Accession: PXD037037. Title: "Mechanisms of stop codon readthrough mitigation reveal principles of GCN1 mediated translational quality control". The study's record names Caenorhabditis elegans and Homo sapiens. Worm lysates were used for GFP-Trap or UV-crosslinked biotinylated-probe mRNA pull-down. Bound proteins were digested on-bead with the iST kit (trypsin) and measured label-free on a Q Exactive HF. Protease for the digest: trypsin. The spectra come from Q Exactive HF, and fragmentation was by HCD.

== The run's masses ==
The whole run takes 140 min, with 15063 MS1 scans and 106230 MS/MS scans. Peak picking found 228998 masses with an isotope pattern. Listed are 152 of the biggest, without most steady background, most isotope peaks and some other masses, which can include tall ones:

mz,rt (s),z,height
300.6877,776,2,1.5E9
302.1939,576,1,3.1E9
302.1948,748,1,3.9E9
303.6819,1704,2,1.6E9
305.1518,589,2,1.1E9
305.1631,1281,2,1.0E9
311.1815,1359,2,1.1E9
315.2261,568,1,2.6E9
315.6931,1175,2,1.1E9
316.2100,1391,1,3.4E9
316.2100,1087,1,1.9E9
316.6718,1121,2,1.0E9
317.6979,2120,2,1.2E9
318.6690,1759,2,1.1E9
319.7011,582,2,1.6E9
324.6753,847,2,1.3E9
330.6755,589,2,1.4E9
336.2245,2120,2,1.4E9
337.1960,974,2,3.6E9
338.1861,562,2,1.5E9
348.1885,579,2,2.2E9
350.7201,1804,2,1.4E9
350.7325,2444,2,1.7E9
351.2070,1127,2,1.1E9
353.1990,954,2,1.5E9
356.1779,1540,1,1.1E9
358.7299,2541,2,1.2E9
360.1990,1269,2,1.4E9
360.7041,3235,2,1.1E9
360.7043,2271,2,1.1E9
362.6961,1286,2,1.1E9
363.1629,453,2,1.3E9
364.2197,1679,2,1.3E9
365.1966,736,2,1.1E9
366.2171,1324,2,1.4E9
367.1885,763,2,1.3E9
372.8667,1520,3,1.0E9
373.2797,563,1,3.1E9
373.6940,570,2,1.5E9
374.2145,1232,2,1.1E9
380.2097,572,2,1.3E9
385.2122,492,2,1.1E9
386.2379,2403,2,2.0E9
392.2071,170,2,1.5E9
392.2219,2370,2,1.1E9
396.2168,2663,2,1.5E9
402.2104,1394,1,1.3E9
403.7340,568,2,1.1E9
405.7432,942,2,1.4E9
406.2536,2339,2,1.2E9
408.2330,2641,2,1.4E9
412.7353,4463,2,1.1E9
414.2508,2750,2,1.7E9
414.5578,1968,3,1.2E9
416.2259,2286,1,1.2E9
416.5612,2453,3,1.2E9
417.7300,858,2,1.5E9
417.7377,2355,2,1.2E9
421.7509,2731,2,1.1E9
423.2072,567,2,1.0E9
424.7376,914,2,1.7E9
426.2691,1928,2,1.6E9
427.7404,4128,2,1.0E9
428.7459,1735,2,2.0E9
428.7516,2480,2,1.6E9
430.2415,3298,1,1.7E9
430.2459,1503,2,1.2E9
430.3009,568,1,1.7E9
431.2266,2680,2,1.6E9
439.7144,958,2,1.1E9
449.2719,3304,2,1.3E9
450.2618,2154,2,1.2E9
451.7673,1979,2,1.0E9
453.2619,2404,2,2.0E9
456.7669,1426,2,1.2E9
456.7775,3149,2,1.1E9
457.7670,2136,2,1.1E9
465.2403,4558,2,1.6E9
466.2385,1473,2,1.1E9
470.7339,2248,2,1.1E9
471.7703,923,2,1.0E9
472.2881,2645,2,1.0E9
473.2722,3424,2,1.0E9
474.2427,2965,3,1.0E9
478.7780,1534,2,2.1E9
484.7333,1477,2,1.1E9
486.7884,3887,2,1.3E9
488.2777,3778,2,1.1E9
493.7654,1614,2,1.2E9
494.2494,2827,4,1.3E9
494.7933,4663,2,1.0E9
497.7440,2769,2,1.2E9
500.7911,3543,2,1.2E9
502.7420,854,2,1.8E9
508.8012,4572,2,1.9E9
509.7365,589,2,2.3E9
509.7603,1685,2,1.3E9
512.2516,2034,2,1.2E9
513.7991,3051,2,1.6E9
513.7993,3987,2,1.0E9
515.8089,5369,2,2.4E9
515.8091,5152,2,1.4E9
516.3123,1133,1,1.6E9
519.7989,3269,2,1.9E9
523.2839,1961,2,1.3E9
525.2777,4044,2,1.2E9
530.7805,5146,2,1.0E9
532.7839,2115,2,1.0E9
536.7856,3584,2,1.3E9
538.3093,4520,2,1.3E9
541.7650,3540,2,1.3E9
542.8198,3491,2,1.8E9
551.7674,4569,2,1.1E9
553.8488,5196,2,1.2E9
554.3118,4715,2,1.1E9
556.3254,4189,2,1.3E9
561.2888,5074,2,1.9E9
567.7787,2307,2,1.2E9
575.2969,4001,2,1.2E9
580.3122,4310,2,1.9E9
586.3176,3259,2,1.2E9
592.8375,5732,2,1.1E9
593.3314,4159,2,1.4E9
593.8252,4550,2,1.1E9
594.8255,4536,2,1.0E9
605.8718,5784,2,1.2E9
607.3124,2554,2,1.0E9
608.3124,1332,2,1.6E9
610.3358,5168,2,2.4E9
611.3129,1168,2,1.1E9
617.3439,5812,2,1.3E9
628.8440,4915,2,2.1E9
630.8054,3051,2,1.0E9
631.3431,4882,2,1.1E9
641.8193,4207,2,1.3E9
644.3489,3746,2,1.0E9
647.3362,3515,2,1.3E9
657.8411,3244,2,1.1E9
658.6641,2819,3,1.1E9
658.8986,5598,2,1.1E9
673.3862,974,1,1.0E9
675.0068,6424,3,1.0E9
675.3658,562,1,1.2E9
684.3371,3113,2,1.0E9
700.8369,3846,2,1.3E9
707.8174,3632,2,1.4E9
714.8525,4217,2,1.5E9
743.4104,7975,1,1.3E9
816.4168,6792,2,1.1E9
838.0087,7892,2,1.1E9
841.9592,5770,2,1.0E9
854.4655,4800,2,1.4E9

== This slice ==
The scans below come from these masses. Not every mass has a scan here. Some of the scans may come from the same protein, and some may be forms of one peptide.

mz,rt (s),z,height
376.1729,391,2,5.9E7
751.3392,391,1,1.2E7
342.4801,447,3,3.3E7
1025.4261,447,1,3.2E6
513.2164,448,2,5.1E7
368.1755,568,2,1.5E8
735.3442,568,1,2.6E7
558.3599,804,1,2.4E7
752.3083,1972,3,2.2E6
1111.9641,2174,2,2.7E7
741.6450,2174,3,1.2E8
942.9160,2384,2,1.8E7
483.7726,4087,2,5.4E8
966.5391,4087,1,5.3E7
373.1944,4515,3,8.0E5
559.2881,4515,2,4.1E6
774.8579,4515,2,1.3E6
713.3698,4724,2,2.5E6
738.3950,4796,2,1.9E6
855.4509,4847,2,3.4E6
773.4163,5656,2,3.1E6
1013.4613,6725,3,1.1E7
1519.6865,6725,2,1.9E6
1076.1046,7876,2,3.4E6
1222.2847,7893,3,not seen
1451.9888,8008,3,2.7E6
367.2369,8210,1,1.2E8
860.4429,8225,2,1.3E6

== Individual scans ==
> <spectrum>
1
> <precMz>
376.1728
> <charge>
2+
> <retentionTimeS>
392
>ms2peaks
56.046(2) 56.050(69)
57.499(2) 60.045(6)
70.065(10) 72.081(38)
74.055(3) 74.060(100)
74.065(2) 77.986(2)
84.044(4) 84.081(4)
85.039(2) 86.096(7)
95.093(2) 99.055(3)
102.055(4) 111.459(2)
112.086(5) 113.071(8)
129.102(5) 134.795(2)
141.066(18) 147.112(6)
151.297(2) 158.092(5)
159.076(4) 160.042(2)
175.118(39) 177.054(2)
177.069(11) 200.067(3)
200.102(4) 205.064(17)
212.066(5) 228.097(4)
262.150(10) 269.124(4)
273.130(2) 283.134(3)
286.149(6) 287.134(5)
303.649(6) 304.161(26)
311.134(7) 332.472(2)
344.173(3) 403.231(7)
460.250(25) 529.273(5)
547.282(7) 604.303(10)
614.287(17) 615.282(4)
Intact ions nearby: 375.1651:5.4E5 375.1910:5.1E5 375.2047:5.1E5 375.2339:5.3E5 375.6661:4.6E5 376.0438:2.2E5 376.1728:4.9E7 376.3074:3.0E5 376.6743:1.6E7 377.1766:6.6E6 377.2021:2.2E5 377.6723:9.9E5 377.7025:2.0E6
Likeliest peptide: M[Oxidation]GSGVER (almost certain)
Protein: Heterogeneous nuclear ribonucleoprotein M (HNRNPM, P52272, Homo sapiens)
Ion assignments:
175.118	y1
304.161	y2
403.231	y3
460.250	y4
547.282	y5
604.303	y6
205.064	b2
158.092	y1-NH3
286.149	y2-H2O
287.134	y2-NH3
529.273	y5-H2O
141.066	b2-CH4SO
228.097	b3-CH4SO
177.069	a2
344.173	parent-CH4SO²⁺
60.045	immonium S
72.081	immonium V
84.044	immonium E-H2O
102.055	immonium E
112.086	immonium R-NH3

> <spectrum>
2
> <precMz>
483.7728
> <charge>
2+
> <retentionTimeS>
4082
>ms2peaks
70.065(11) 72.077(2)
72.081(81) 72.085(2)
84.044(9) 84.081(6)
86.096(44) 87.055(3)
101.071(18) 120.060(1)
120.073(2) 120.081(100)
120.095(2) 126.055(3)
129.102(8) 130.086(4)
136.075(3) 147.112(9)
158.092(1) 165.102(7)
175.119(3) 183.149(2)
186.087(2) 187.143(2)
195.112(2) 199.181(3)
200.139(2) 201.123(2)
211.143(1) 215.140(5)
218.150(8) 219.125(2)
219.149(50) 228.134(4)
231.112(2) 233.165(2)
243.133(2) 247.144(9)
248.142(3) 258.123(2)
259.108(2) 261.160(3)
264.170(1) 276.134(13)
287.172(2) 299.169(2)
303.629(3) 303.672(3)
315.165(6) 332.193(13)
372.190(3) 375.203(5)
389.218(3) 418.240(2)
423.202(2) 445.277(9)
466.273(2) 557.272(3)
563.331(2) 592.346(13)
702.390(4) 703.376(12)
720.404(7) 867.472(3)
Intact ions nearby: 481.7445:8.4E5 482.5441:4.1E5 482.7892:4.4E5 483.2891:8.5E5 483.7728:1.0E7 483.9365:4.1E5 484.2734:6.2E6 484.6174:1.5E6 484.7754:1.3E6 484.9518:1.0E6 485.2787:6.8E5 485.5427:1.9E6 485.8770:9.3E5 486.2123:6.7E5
Likeliest peptide: VFQFLNAK (almost certain)
Protein: Large ribosomal subunit protein eL24 (RPL24, P83731, Homo sapiens)
Ion assignments:
147.112	y1
218.150	y2
332.193	y3
445.277	y4
592.346	y5
720.404	y6
867.472	y7
247.144	b2
375.203	b3
129.102	y1-H2O
130.086	y1-NH3
200.139	y2-H2O
201.123	y2-NH3
315.165	y3-NH3
703.376	y6-NH3
219.149	a2
158.092	internal NA-CO
186.087	internal NA
228.134	internal LN
233.165	internal FL-CO
261.160	internal FL
276.134	internal FQ
299.169	internal LNA
389.218	internal QFL
423.202	internal FQF
72.081	immonium V
84.044	immonium Q-NH3
84.081	immonium K-NH3
86.096	immonium L/I
87.055	immonium N
101.071	immonium Q
120.081	immonium F

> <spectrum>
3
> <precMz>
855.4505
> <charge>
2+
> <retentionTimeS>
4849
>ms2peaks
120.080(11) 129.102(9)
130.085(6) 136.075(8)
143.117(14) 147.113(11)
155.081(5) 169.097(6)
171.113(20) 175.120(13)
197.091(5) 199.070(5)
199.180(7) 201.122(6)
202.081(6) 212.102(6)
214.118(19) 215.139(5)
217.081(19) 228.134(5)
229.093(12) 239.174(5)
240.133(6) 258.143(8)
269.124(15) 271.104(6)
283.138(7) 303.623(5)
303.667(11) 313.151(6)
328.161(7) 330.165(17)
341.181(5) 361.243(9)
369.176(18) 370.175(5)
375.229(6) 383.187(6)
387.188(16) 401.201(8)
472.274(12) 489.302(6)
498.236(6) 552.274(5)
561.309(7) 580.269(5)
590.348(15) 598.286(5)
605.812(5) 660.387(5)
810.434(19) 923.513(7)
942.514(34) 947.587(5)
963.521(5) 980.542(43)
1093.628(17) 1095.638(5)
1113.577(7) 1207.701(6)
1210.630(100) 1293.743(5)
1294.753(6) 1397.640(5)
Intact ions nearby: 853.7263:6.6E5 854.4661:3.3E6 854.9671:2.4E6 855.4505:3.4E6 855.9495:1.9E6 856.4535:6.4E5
Likeliest peptide: AVSELPGNPNAVWTVR (almost certain)
Protein: Splicing factor 3B subunit 3 (SF3B3, Q15393, Homo sapiens)
Ion assignments:
175.120	y1
375.229	y3
561.309	y4
660.387	y5
942.514	y8
1113.577	y10
1210.630	y11
605.812	y11²⁺
171.113	b2
258.143	b3
387.188	b4
240.133	b3-H2O
369.176	b4-H2O
143.117	a2
269.124	internal PGN
283.138	internal PNA
330.165	internal SEL

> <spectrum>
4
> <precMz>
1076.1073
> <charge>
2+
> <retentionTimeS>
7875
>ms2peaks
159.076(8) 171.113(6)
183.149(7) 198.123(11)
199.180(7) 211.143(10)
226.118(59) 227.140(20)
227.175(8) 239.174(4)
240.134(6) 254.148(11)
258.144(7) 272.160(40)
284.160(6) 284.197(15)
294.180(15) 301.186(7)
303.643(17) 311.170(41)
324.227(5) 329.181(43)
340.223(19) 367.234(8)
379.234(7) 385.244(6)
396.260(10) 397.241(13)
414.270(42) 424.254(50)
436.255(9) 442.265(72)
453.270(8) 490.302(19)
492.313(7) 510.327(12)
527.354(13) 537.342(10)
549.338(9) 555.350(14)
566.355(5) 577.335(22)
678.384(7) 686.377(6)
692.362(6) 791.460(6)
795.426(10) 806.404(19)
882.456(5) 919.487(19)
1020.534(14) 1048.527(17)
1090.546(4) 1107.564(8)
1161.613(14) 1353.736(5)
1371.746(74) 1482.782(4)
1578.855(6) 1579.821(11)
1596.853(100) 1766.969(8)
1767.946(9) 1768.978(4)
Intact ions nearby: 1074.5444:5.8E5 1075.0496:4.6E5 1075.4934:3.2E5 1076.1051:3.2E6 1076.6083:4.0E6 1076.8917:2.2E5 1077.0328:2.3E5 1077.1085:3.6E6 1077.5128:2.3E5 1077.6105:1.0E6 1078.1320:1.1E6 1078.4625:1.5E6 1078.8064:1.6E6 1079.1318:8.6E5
Likeliest peptide: SAILGLPQPLLELNDSPVFK (almost certain)
Protein: Exportin-5 (XPO5, Q9HAV4, Homo sapiens)
Ion assignments:
294.180	y2
490.302	y4
577.335	y5
692.362	y6
806.404	y7
919.487	y8
1048.527	y9
1161.613	y10
1371.746	y12
686.377	y12²⁺
1596.853	y14
1766.969	y16
159.076	b2
272.160	b3
385.244	b4
442.265	b5
555.350	b6
1353.736	y12-H2O
1482.782	y13-NH3
1578.855	y14-H2O
1579.821	y14-NH3
254.148	b3-H2O
367.234	b4-H2O
424.254	b5-H2O
537.342	b6-H2O
414.270	a5
527.354	a6
171.113	internal LG
183.149	internal LP-CO
198.123	internal PQ-CO
199.180	internal IL-CO
211.143	internal LP
226.118	internal PQ
227.175	internal IL
284.160	internal SPV
284.197	internal ILG
324.227	internal PLL
436.255	internal LPQP
453.270	internal PLLE
549.338	internal PQPLL
566.355	internal PLLEL
678.384	internal PQPLLE

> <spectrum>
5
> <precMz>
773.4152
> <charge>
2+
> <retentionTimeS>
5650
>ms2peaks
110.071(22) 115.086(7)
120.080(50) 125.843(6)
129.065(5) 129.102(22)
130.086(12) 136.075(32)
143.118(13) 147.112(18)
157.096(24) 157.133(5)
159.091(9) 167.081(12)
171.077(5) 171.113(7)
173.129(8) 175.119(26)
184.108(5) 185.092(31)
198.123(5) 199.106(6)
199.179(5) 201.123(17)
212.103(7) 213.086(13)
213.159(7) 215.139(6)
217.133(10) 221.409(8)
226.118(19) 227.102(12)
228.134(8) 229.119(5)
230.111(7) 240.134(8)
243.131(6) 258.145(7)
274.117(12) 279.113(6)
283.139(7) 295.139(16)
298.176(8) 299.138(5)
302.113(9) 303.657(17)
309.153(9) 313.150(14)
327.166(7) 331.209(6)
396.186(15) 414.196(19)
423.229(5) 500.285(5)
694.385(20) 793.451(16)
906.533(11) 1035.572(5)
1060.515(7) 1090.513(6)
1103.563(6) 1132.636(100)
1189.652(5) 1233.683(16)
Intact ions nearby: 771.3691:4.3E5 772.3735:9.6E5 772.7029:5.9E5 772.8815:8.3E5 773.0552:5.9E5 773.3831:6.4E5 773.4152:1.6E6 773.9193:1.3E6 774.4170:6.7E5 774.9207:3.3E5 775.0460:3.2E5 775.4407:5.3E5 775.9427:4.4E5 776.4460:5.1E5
Likeliest peptide: SPQTPELVSALTFR (almost certain)
Protein: Constitutive coactivator of PPAR-gamma-like protein 2 (FAM120C, Q9NX05, Homo sapiens)
Ion assignments:
175.119	y1
423.229	y3
694.385	y6
793.451	y7
906.533	y8
1035.572	y9
1132.636	y10
1233.683	y11
185.092	b2
313.150	b3
414.196	b4
167.081	b2-H2O
295.139	b3-H2O
396.186	b4-H2O
157.096	a2
171.113	internal TP-CO
198.123	internal PQ-CO
199.106	internal TP
212.103	internal QT-H2O
213.159	internal LV
215.139	internal LT
226.118	internal PQ
227.102	internal PE
230.111	internal QT
240.134	internal VSA-H2O
243.131	internal EL
258.145	internal VSA
309.153	internal PQT-H2O
327.166	internal PQT
120.080	immonium F

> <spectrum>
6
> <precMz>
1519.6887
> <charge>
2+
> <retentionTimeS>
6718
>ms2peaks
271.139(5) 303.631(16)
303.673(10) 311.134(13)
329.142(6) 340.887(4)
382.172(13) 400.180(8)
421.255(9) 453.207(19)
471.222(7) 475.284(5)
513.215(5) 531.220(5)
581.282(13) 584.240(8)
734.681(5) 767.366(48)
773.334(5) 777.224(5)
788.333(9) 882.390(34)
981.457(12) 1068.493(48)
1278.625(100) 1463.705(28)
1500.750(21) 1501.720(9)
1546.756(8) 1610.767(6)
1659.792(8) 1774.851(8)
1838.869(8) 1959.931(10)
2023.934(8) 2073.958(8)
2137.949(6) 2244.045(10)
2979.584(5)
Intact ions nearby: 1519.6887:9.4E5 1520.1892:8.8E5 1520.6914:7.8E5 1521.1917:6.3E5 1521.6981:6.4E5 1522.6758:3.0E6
Likeliest peptide: EAQAAMEGLNGQDLM[Oxidation]GQPISVDWC[Carbamidomethyl]FVR (almost certain)
Protein: RNA-binding protein 8A (RBM8A, Q9Y5S9, Homo sapiens)
Ion assignments:
421.255	y3
581.282	y4
767.366	y5
882.390	y6
981.457	y7
1068.493	y8
1278.625	y10
1463.705	y12
1610.767	y13
1838.869	y15
2023.934	y17
2137.949	y18
329.142	b3
400.180	b4
471.222	b5
788.333	b8
1774.851	y15-CH4SO
1959.931	y17-CH4SO
311.134	b3-H2O
382.172	b4-H2O
453.207	b5-H2O
584.240	b6-H2O
271.139	internal AQA

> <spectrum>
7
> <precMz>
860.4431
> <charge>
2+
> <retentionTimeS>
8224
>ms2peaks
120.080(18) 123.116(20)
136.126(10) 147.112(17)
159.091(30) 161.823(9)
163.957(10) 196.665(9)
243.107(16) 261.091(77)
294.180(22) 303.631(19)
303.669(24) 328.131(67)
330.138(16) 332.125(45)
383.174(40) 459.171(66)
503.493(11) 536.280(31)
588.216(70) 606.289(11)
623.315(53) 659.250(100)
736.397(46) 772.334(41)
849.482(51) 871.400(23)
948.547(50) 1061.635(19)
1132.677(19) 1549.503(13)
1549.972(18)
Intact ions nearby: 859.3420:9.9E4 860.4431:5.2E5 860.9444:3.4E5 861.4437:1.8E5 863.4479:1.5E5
Likeliest peptide: C[Pyro-carbamidomethyl]ALMEALVLISNQFK (more likely than not)
Protein: Exportin-5 (XPO5, Q9HAV4, Homo sapiens), if the peptide is right
Ion assignments:
147.112	y1
294.180	y2
536.280	y4
623.315	y5
736.397	y6
849.482	y7
948.547	y8
1061.635	y9
1132.677	y10
328.131	b3
459.171	b4
588.216	b5
659.250	b6
772.334	b7
871.400	b8
606.289	y5-NH3
243.107	internal NQ
261.091	internal ME
330.138	internal SNQ
332.125	internal MEA
120.080	immonium F

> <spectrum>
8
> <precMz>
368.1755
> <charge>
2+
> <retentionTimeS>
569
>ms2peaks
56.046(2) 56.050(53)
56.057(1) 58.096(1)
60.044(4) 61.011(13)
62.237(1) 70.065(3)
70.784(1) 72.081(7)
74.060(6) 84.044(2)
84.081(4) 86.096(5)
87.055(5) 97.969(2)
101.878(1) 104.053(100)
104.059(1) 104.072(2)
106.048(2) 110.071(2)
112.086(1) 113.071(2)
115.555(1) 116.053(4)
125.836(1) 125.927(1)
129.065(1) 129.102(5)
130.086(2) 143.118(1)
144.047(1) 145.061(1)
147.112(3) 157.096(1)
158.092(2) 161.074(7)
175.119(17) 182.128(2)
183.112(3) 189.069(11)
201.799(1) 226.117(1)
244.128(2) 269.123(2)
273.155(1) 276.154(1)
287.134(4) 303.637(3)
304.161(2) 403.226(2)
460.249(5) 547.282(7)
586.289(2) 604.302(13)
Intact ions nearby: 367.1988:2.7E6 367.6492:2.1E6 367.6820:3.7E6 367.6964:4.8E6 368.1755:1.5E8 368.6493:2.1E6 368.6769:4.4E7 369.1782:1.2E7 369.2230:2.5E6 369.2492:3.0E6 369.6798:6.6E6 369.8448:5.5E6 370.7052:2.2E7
Against scan 1, the neutral mass is about 15.99 Da lighter. Recurring here: that scan's y1, y2, y3, y4, y5 and y6. Moved by the same mass: scan 1's b2 to 189.069.
Likeliest peptide: MGSGVER (almost certain)
Protein: Heterogeneous nuclear ribonucleoprotein M (HNRNPM, P52272, Homo sapiens)
Ion assignments:
175.119	y1
304.161	y2
403.226	y3
460.249	y4
547.282	y5
604.302	y6
189.069	b2
158.092	y1-NH3
287.134	y2-NH3
586.289	y6-H2O
161.074	a2
129.102	internal GV-CO
145.061	internal GS
157.096	internal GV
226.117	internal SGV-H2O
244.128	internal SGV
60.044	immonium S
72.081	immonium V
84.044	immonium E-H2O
104.053	immonium M
112.086	immonium R-NH3

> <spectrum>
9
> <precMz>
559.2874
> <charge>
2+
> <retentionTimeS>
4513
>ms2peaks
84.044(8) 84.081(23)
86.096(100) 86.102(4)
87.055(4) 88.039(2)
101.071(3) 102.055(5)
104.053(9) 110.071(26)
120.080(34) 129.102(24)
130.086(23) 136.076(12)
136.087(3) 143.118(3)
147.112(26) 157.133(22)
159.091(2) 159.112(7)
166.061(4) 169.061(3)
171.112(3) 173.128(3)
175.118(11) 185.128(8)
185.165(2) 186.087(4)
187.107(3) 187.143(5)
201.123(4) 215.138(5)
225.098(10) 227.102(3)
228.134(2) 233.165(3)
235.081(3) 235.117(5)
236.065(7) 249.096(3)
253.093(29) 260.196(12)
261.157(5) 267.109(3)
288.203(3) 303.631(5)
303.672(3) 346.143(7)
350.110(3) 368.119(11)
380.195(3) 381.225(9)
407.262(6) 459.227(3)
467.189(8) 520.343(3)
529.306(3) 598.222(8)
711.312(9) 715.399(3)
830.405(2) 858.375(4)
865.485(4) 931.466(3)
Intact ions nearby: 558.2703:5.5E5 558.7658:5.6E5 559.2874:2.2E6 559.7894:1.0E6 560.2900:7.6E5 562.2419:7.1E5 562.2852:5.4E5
Likeliest peptide: DHDVMLFLK (almost certain)
Protein: Ubiquitin carboxyl-terminal hydrolase 7 (USP7, Q93009, Homo sapiens)
Ion assignments:
147.112	y1
260.196	y2
407.262	y3
520.343	y4
865.485	y7
253.093	b2
368.119	b3
467.189	b4
598.222	b5
711.312	b6
858.375	b7
129.102	y1-H2O
130.086	y1-NH3
235.081	b2-H2O
350.110	b3-H2O
88.039	a1
225.098	a2
233.165	internal LF-CO
261.157	internal LF
346.143	internal DVM
459.227	internal DVML
84.081	immonium K-NH3
86.096	immonium L/I
104.053	immonium M
110.071	immonium H
120.080	immonium F

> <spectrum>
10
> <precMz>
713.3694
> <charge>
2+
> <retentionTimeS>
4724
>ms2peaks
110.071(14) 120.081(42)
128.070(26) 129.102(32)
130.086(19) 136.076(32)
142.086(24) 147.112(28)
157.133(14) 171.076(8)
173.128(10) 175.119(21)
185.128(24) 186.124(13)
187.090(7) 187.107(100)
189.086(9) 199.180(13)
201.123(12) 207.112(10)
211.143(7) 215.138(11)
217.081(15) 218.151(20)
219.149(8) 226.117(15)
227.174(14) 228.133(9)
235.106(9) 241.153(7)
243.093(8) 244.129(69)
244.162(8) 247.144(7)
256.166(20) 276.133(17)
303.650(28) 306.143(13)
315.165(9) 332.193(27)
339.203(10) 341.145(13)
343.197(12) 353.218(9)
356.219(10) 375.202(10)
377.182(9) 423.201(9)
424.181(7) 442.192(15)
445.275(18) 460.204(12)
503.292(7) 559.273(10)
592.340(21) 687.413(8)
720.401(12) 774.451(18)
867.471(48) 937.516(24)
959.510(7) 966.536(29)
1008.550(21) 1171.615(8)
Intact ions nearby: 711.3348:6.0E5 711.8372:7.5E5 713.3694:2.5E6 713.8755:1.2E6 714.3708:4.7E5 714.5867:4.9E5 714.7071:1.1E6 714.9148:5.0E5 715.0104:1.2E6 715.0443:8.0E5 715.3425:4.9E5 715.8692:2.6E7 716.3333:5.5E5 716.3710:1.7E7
Relative to scan 2, this peptide measures about 459.19 Da heavier. The peaks in common include scan 2's y1, y2, y3, y4, y5, y6 and y7.
Likeliest peptide: TDGK[Carboxymethyl]VFQFLNAK (more likely than not)
Protein: Large ribosomal subunit protein eL24 (RPL24, P83731, Homo sapiens), if the peptide is right
Ion assignments:
147.112	y1
218.151	y2
332.193	y3
445.275	y4
592.340	y5
720.401	y6
867.471	y7
966.536	y8
217.081	b2
460.204	b4
559.273	b5
129.102	y1-H2O
130.086	y1-NH3
201.123	y2-NH3
315.165	y3-NH3
442.192	b4-H2O
189.086	a2
343.197	internal GK[Carboxymethyl]V
375.202	internal VFQ
423.201	internal FQF
120.081	immonium F

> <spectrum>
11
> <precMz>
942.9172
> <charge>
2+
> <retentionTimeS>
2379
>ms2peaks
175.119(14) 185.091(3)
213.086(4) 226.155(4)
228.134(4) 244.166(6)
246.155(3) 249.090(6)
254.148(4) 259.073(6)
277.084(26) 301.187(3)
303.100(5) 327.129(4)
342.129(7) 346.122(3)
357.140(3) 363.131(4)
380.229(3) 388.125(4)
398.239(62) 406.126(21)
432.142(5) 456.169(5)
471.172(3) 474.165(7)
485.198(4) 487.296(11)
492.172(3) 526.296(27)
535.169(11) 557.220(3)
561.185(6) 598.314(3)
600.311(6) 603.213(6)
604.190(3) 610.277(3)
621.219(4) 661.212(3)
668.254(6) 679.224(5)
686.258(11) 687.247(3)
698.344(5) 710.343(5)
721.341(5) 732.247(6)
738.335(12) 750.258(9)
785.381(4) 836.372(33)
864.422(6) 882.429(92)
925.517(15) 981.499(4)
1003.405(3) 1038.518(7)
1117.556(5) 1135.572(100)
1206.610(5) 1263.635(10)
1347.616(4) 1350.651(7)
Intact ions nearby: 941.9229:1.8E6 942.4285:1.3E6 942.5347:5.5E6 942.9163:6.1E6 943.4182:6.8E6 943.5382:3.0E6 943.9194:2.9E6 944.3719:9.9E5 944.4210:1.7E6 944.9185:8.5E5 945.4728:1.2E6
Likeliest peptide: M[Oxidation]EEESGAPGVPSGN[Deamidated]GAPGPK (almost certain)
Protein: Heterogeneous nuclear ribonucleoprotein M (HNRNPM, P52272, Homo sapiens)
Ion assignments:
244.166	y2
301.187	y3
398.239	y4
526.296	y6
698.344	y8
785.381	y9
882.429	y10
981.499	y11
1038.518	y12
1135.572	y13
1206.610	y14
1263.635	y15
1350.651	y16
277.084	b2
406.126	b3
535.169	b4
679.224	b6
750.258	b7
1003.405	b10
226.155	y2-H2O
380.229	y4-H2O
864.422	y10-H2O
1117.556	y13-H2O
213.086	b2-CH4SO
259.073	b2-H2O
342.129	b3-CH4SO
471.172	b4-CH4SO
604.190	b5-H2O
661.212	b6-H2O
686.258	b7-CH4SO
732.247	b7-H2O
249.090	a2
185.091	internal PS
254.148	internal PGV
346.122	internal EES
357.140	internal PSGN[Deamidated]
485.198	internal PSGN[Deamidated]GA

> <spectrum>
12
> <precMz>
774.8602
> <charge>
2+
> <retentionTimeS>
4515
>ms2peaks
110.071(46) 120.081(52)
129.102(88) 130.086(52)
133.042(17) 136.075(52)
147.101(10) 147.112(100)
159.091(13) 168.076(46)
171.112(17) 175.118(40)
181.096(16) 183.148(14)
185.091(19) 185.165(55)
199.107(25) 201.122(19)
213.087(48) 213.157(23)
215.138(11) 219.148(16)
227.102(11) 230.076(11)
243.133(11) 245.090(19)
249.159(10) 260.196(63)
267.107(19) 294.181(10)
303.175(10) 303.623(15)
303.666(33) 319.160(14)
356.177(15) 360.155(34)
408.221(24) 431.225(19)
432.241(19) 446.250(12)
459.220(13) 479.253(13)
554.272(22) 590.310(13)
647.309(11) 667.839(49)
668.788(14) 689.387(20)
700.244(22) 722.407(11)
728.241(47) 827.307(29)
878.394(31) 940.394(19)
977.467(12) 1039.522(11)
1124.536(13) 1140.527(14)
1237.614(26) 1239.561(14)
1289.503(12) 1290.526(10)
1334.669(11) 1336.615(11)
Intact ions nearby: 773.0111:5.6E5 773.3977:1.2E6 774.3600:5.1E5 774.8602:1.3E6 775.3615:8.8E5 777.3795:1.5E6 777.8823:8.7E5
Likeliest peptide: FN[Ammonia-loss]EC[Carbamidomethyl]GHVLYADIK (about even)
Protein: Heterogeneous nuclear ribonucleoprotein M (HNRNPM, P52272, Homo sapiens), if the peptide is right
Ion assignments:
147.112	y1
260.196	y2
446.250	y4
722.407	y6
245.090	b2
728.241	b6
827.307	b7
940.394	b8
1289.503	b11
129.102	y1-H2O
130.086	y1-NH3
700.244	a6
110.071	immonium H
120.081	immonium F
133.042	immonium C(cam)
136.075	immonium Y

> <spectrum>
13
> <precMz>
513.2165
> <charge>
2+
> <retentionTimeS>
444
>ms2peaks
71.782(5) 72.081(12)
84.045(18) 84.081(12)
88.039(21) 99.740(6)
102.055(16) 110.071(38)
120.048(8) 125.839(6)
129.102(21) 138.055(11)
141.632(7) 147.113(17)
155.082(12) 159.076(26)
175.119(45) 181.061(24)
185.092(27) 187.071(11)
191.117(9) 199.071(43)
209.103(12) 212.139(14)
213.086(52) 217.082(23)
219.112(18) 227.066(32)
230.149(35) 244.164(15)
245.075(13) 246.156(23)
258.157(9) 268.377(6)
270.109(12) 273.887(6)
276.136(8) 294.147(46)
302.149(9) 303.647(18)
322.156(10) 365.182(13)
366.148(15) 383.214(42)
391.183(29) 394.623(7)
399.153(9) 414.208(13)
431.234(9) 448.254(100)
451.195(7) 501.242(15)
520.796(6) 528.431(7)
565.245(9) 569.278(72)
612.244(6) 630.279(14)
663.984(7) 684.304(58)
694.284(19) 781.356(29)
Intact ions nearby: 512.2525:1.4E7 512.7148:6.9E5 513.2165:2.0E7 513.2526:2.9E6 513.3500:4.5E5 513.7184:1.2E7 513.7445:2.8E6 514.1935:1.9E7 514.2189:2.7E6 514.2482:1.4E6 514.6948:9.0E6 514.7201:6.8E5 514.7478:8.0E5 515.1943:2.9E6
Likeliest peptide: EDPDGEHAR (almost certain)
Protein: Heterogeneous nuclear ribonucleoprotein M (HNRNPM, P52272, Homo sapiens)
Ion assignments:
175.119	y1
246.156	y2
383.214	y3
569.278	y5
684.304	y6
781.356	y7
391.183	y7²⁺
245.075	b2
276.136	y5-H2O²⁺
227.066	b2-H2O
102.055	a1
217.082	a2
270.109	internal PDG
399.153	internal PDGE
84.045	immonium E-H2O
88.039	immonium D
110.071	immonium H

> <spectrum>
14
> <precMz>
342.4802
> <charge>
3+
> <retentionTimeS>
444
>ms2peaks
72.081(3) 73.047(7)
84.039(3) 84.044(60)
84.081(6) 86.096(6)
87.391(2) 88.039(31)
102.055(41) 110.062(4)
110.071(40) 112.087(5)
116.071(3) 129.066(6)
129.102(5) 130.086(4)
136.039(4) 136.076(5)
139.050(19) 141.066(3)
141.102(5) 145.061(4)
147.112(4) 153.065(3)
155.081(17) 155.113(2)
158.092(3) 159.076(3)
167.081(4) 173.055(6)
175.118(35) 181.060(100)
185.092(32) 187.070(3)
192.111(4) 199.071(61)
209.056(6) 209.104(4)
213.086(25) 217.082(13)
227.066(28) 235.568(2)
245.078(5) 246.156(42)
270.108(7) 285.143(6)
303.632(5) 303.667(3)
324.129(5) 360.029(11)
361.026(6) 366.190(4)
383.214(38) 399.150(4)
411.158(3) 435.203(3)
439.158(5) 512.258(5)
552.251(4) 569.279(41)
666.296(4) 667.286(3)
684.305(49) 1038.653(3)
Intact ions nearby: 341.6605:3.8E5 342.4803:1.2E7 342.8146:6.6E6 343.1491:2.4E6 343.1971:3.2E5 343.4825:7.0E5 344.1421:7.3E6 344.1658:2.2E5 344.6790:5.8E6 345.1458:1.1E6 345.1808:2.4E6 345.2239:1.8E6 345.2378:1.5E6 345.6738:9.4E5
Same neutral mass as scan 13, in a different charge state and at about the same time. Recurring here: scan 13's b2, y1, y2, y3, y5 and y6.
Likeliest peptide: EDPDGEHAR (almost certain)
Protein: Heterogeneous nuclear ribonucleoprotein M (HNRNPM, P52272, Homo sapiens)
Ion assignments:
175.118	y1
246.156	y2
383.214	y3
192.111	y3²⁺
512.258	y4
569.279	y5
285.143	y5²⁺
684.305	y6
245.078	b2
158.092	y1-NH3
366.190	y3-NH3
552.251	y5-NH3
666.296	y6-H2O
227.066	b2-H2O
102.055	a1
217.082	a2
145.061	internal DG-CO
159.076	internal GE-CO
173.055	internal DG
185.092	internal DP-CO
187.070	internal GE
209.104	internal HA
213.086	internal DP
270.108	internal PDG
324.129	internal GEH
399.150	internal PDGE
439.158	internal DGEH
84.044	immonium E-H2O
88.039	immonium D
110.071	immonium H
112.087	immonium R-NH3

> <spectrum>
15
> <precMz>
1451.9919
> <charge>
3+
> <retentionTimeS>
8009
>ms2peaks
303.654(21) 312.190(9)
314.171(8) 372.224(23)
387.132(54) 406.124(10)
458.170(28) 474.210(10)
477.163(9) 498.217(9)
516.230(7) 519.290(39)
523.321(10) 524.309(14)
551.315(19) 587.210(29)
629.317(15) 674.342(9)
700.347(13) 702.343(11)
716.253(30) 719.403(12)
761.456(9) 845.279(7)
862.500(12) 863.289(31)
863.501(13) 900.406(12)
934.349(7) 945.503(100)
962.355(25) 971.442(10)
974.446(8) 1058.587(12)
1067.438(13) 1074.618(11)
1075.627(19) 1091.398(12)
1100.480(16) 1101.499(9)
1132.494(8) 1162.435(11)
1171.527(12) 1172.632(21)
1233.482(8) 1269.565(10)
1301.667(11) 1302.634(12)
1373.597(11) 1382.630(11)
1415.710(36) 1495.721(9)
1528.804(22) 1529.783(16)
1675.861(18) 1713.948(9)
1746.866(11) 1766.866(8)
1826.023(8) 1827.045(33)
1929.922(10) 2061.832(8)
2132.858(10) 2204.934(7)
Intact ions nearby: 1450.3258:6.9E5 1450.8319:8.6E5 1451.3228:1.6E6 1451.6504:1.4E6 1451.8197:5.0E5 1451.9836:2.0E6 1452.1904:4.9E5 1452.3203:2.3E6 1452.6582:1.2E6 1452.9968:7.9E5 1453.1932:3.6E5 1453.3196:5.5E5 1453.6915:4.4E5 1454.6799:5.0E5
Likeliest peptide: QQM[Oxidation]AEEMVEAAGEDERELAAEMAAAFLNENLPESIFGAPK with an M+1 precursor (less likely) or Q[Deamidated]QM[Oxidation]AEEMVEAAGEDERELAAEMAAAFLNENLPESIFGAPK (less likely)
Protein: Splicing factor 3B subunit 3 (SF3B3, Q15393, Homo sapiens), if the peptide is right
Ion assignments for the first candidate:
372.224	y4
519.290	y5
719.403	y7
945.503	y9
1058.587	y10
1172.632	y11
1301.667	y12
1415.710	y13
1528.804	y14
1675.861	y15
1067.438	b19²⁺
2204.934	b20
387.132	b3-NH3
458.170	b4-NH3
587.210	b5-NH3
716.253	b6-NH3
314.171	internal ELA
477.163	internal M[Oxidation]AEE

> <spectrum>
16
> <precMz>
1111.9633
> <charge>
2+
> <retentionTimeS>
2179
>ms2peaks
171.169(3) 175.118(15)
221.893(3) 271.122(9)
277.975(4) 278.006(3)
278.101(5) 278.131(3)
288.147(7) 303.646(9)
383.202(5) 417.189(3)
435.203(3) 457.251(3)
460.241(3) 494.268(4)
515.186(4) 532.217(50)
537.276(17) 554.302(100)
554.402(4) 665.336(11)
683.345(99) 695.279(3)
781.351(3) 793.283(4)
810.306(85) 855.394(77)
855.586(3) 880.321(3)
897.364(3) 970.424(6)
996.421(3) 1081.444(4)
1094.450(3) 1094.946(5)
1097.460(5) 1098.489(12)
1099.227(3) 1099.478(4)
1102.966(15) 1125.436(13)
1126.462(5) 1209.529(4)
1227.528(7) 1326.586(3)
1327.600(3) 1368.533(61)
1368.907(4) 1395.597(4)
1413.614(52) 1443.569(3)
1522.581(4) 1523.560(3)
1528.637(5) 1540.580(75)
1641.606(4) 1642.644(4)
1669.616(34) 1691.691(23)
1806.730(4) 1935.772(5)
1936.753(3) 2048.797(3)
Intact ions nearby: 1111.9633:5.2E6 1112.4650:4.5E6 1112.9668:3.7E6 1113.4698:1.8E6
Likeliest peptide: MREDYDSVEQDGDEPGPQR (almost certain)
Protein: RNA-binding protein 8A (RBM8A, Q9Y5S9, Homo sapiens)
Ion assignments:
175.118	y1
457.251	y4
554.302	y5
683.345	y6
855.394	y8
970.424	y9
1098.489	y10
1227.528	y11
1326.586	y12
1413.614	y13
1528.637	y14
1691.691	y15
1806.730	y16
1935.772	y17
288.147	b2
417.189	b3
532.217	b4
695.279	b5
810.306	b6
1125.436	b9
1368.533	b11
1540.580	b13
1669.616	b14
2048.797	b18
383.202	y3-NH3
537.276	y5-NH3
665.336	y6-H2O
781.351	y7-NH3
1081.444	y10-NH3
1395.597	y13-H2O
271.122	b2-NH3
515.186	b4-NH3
793.283	b6-NH3
880.321	b7-NH3
1522.581	b13-H2O
1523.560	b13-NH3
1102.966	parent-H2O²⁺
1327.600	y12+i

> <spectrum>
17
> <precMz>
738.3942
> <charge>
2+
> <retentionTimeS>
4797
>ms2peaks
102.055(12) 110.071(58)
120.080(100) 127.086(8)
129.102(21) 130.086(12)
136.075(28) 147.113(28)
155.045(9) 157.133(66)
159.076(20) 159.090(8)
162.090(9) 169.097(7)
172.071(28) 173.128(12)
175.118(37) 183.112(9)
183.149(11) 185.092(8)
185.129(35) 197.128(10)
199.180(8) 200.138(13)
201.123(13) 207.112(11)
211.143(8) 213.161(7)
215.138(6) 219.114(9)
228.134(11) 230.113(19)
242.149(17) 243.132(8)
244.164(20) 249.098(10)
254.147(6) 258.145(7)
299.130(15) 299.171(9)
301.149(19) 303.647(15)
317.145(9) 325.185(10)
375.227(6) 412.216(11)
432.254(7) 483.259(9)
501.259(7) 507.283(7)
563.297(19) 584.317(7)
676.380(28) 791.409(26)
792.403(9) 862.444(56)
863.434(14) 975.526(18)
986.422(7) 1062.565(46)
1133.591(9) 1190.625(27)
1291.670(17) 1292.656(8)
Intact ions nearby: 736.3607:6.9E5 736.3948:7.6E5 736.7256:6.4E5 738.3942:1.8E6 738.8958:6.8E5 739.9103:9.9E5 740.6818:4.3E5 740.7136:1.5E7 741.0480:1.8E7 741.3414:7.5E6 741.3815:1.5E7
Likeliest peptide: AITGASLADIMAK[Carboxymethyl]R (more likely than not)
Protein: Large ribosomal subunit protein eL24 (RPL24, P83731, Homo sapiens), if the peptide is right
Ion assignments:
175.118	y1
432.254	y3
563.297	y4
676.380	y5
791.409	y6
862.444	y7
975.526	y8
1062.565	y9
1133.591	y10
1190.625	y11
1291.670	y12
185.129	b2
501.259	b6
325.185	b4-H2O
483.259	b6-H2O
157.133	a2
230.113	internal TGA
317.145	internal TGAS

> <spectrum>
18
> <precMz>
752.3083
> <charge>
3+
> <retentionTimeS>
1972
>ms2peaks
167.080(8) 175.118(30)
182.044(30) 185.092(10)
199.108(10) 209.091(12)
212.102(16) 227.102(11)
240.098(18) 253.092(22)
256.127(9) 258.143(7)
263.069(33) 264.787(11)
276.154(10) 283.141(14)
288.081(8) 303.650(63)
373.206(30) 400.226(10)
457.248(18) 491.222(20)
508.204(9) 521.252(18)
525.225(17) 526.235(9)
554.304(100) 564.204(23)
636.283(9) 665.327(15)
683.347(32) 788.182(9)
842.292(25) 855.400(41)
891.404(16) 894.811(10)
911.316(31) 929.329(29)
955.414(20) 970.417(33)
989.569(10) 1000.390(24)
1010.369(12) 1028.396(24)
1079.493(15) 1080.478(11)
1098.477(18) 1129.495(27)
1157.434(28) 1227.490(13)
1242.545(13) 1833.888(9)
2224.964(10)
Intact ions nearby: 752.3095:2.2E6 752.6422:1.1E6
Compared with scan 16, this peptide measures about 31.99 Da heavier. The peaks in common include that scan's y1, y4, y5, y6, y8, y9 and y10. Shifted by that mass: that scan's b4 to 564.204, b6 to 842.292, b9 to 1157.434.
Likeliest peptide: M[Dioxidation]REDYDSVEQDGDEPGPQR (highly likely)
Protein: RNA-binding protein 8A (RBM8A, Q9Y5S9, Homo sapiens)
Ion assignments:
175.118	y1
400.226	y3
457.248	y4
554.304	y5
683.347	y6
855.400	y8
970.417	y9
1098.477	y10
564.204	b4
842.292	b6
929.329	b7
1028.396	b8
1157.434	b9
665.327	y6-H2O
1080.478	y10-H2O
911.316	b7-H2O
1010.369	b8-H2O
199.108	internal EP-CO
209.091	internal EP-H2O
227.102	internal EP
283.141	internal GPQ
288.081	internal DGD

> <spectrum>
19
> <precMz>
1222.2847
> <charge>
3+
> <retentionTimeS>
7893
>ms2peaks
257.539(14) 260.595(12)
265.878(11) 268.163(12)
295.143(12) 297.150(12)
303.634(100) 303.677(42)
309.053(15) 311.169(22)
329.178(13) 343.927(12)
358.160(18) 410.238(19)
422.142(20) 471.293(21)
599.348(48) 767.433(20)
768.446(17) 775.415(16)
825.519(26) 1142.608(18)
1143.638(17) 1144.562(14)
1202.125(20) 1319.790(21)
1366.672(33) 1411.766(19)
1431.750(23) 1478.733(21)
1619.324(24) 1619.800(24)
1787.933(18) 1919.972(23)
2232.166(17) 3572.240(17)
Likeliest peptide: GIGTVTFEQSIEAVQAISMFN[Deamidated]GQLLFDRPMHVK (less likely) or GIGTVTFEQSIEAVQ[Deamidated]AISMFNGQLLFDRPMHVK (less likely)
Protein: Heterogeneous nuclear ribonucleoprotein M (HNRNPM, P52272, Homo sapiens), if the peptide is right
Ion assignments for the first candidate:
767.433	y6
1142.608	y9
1202.125	y21²⁺
1366.672	y24²⁺
1619.324	y28²⁺
329.178	b4
311.169	b4-H2O
410.238	b5-H2O

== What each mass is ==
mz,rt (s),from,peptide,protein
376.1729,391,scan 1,M[Oxidation]GSGVER,HNRNPM
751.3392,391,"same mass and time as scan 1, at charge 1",M[Oxidation]GSGVER,HNRNPM
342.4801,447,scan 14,EDPDGEHAR,HNRNPM
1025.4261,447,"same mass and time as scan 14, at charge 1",EDPDGEHAR,HNRNPM
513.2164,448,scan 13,EDPDGEHAR,HNRNPM
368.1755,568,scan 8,MGSGVER,HNRNPM
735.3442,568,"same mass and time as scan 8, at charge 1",MGSGVER,HNRNPM
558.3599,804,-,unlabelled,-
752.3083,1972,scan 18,M[Dioxidation]REDYDSVEQDGDEPGPQR,RBM8A
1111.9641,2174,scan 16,MREDYDSVEQDGDEPGPQR,RBM8A
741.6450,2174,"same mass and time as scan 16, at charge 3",MREDYDSVEQDGDEPGPQR,RBM8A
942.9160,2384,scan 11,M[Oxidation]EEESGAPGVPSGN[Deamidated]GAPGPK,HNRNPM
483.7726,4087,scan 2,VFQFLNAK,RPL24
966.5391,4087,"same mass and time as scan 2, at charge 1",VFQFLNAK,RPL24
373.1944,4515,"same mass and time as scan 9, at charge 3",DHDVMLFLK,USP7
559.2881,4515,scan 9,DHDVMLFLK,USP7
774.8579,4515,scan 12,FN[Ammonia-loss]EC[Carbamidomethyl]GHVLYADIK (uncertain),"HNRNPM, if the peptide is right"
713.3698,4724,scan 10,TDGK[Carboxymethyl]VFQFLNAK (uncertain),"RPL24, if the peptide is right"
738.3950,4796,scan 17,AITGASLADIMAK[Carboxymethyl]R (uncertain),"RPL24, if the peptide is right"
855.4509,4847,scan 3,AVSELPGNPNAVWTVR,SF3B3
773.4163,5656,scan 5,SPQTPELVSALTFR,FAM120C
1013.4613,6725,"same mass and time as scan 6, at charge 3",EAQAAMEGLNGQDLM[Oxidation]GQPISVDWC[Carbamidomethyl]FVR,RBM8A
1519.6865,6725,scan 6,EAQAAMEGLNGQDLM[Oxidation]GQPISVDWC[Carbamidomethyl]FVR,RBM8A
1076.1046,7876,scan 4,SAILGLPQPLLELNDSPVFK,XPO5
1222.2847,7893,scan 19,GIGTVTFEQSIEAVQAISMFN[Deamidated]GQLLFDRPMHVK (only a guess),"HNRNPM, if the peptide is right"
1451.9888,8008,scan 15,QQM[Oxidation]AEEMVEAAGEDERELAAEMAAAFLNENLPESIFGAPK with an M+1 precursor (only a guess),"SF3B3, if the peptide is right"
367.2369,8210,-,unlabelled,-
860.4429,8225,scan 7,C[Pyro-carbamidomethyl]ALMEALVLISNQFK (uncertain),"XPO5, if the peptide is right"

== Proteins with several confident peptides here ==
- Scans 1, 8, 11, 13 and 14: 3 peptides of Heterogeneous nuclear ribonucleoprotein M (HNRNPM, P52272, Homo sapiens). These scans cover residues 18-37, 146-154 and 511-517 of its 730 residues. Scans 12 and 19 may belong here too.
- Scans 6, 16 and 18: 2 peptides of RNA-binding protein 8A (RBM8A, Q9Y5S9, Homo sapiens). These scans cover residues 50-68 and 126-152 of its 174 residues.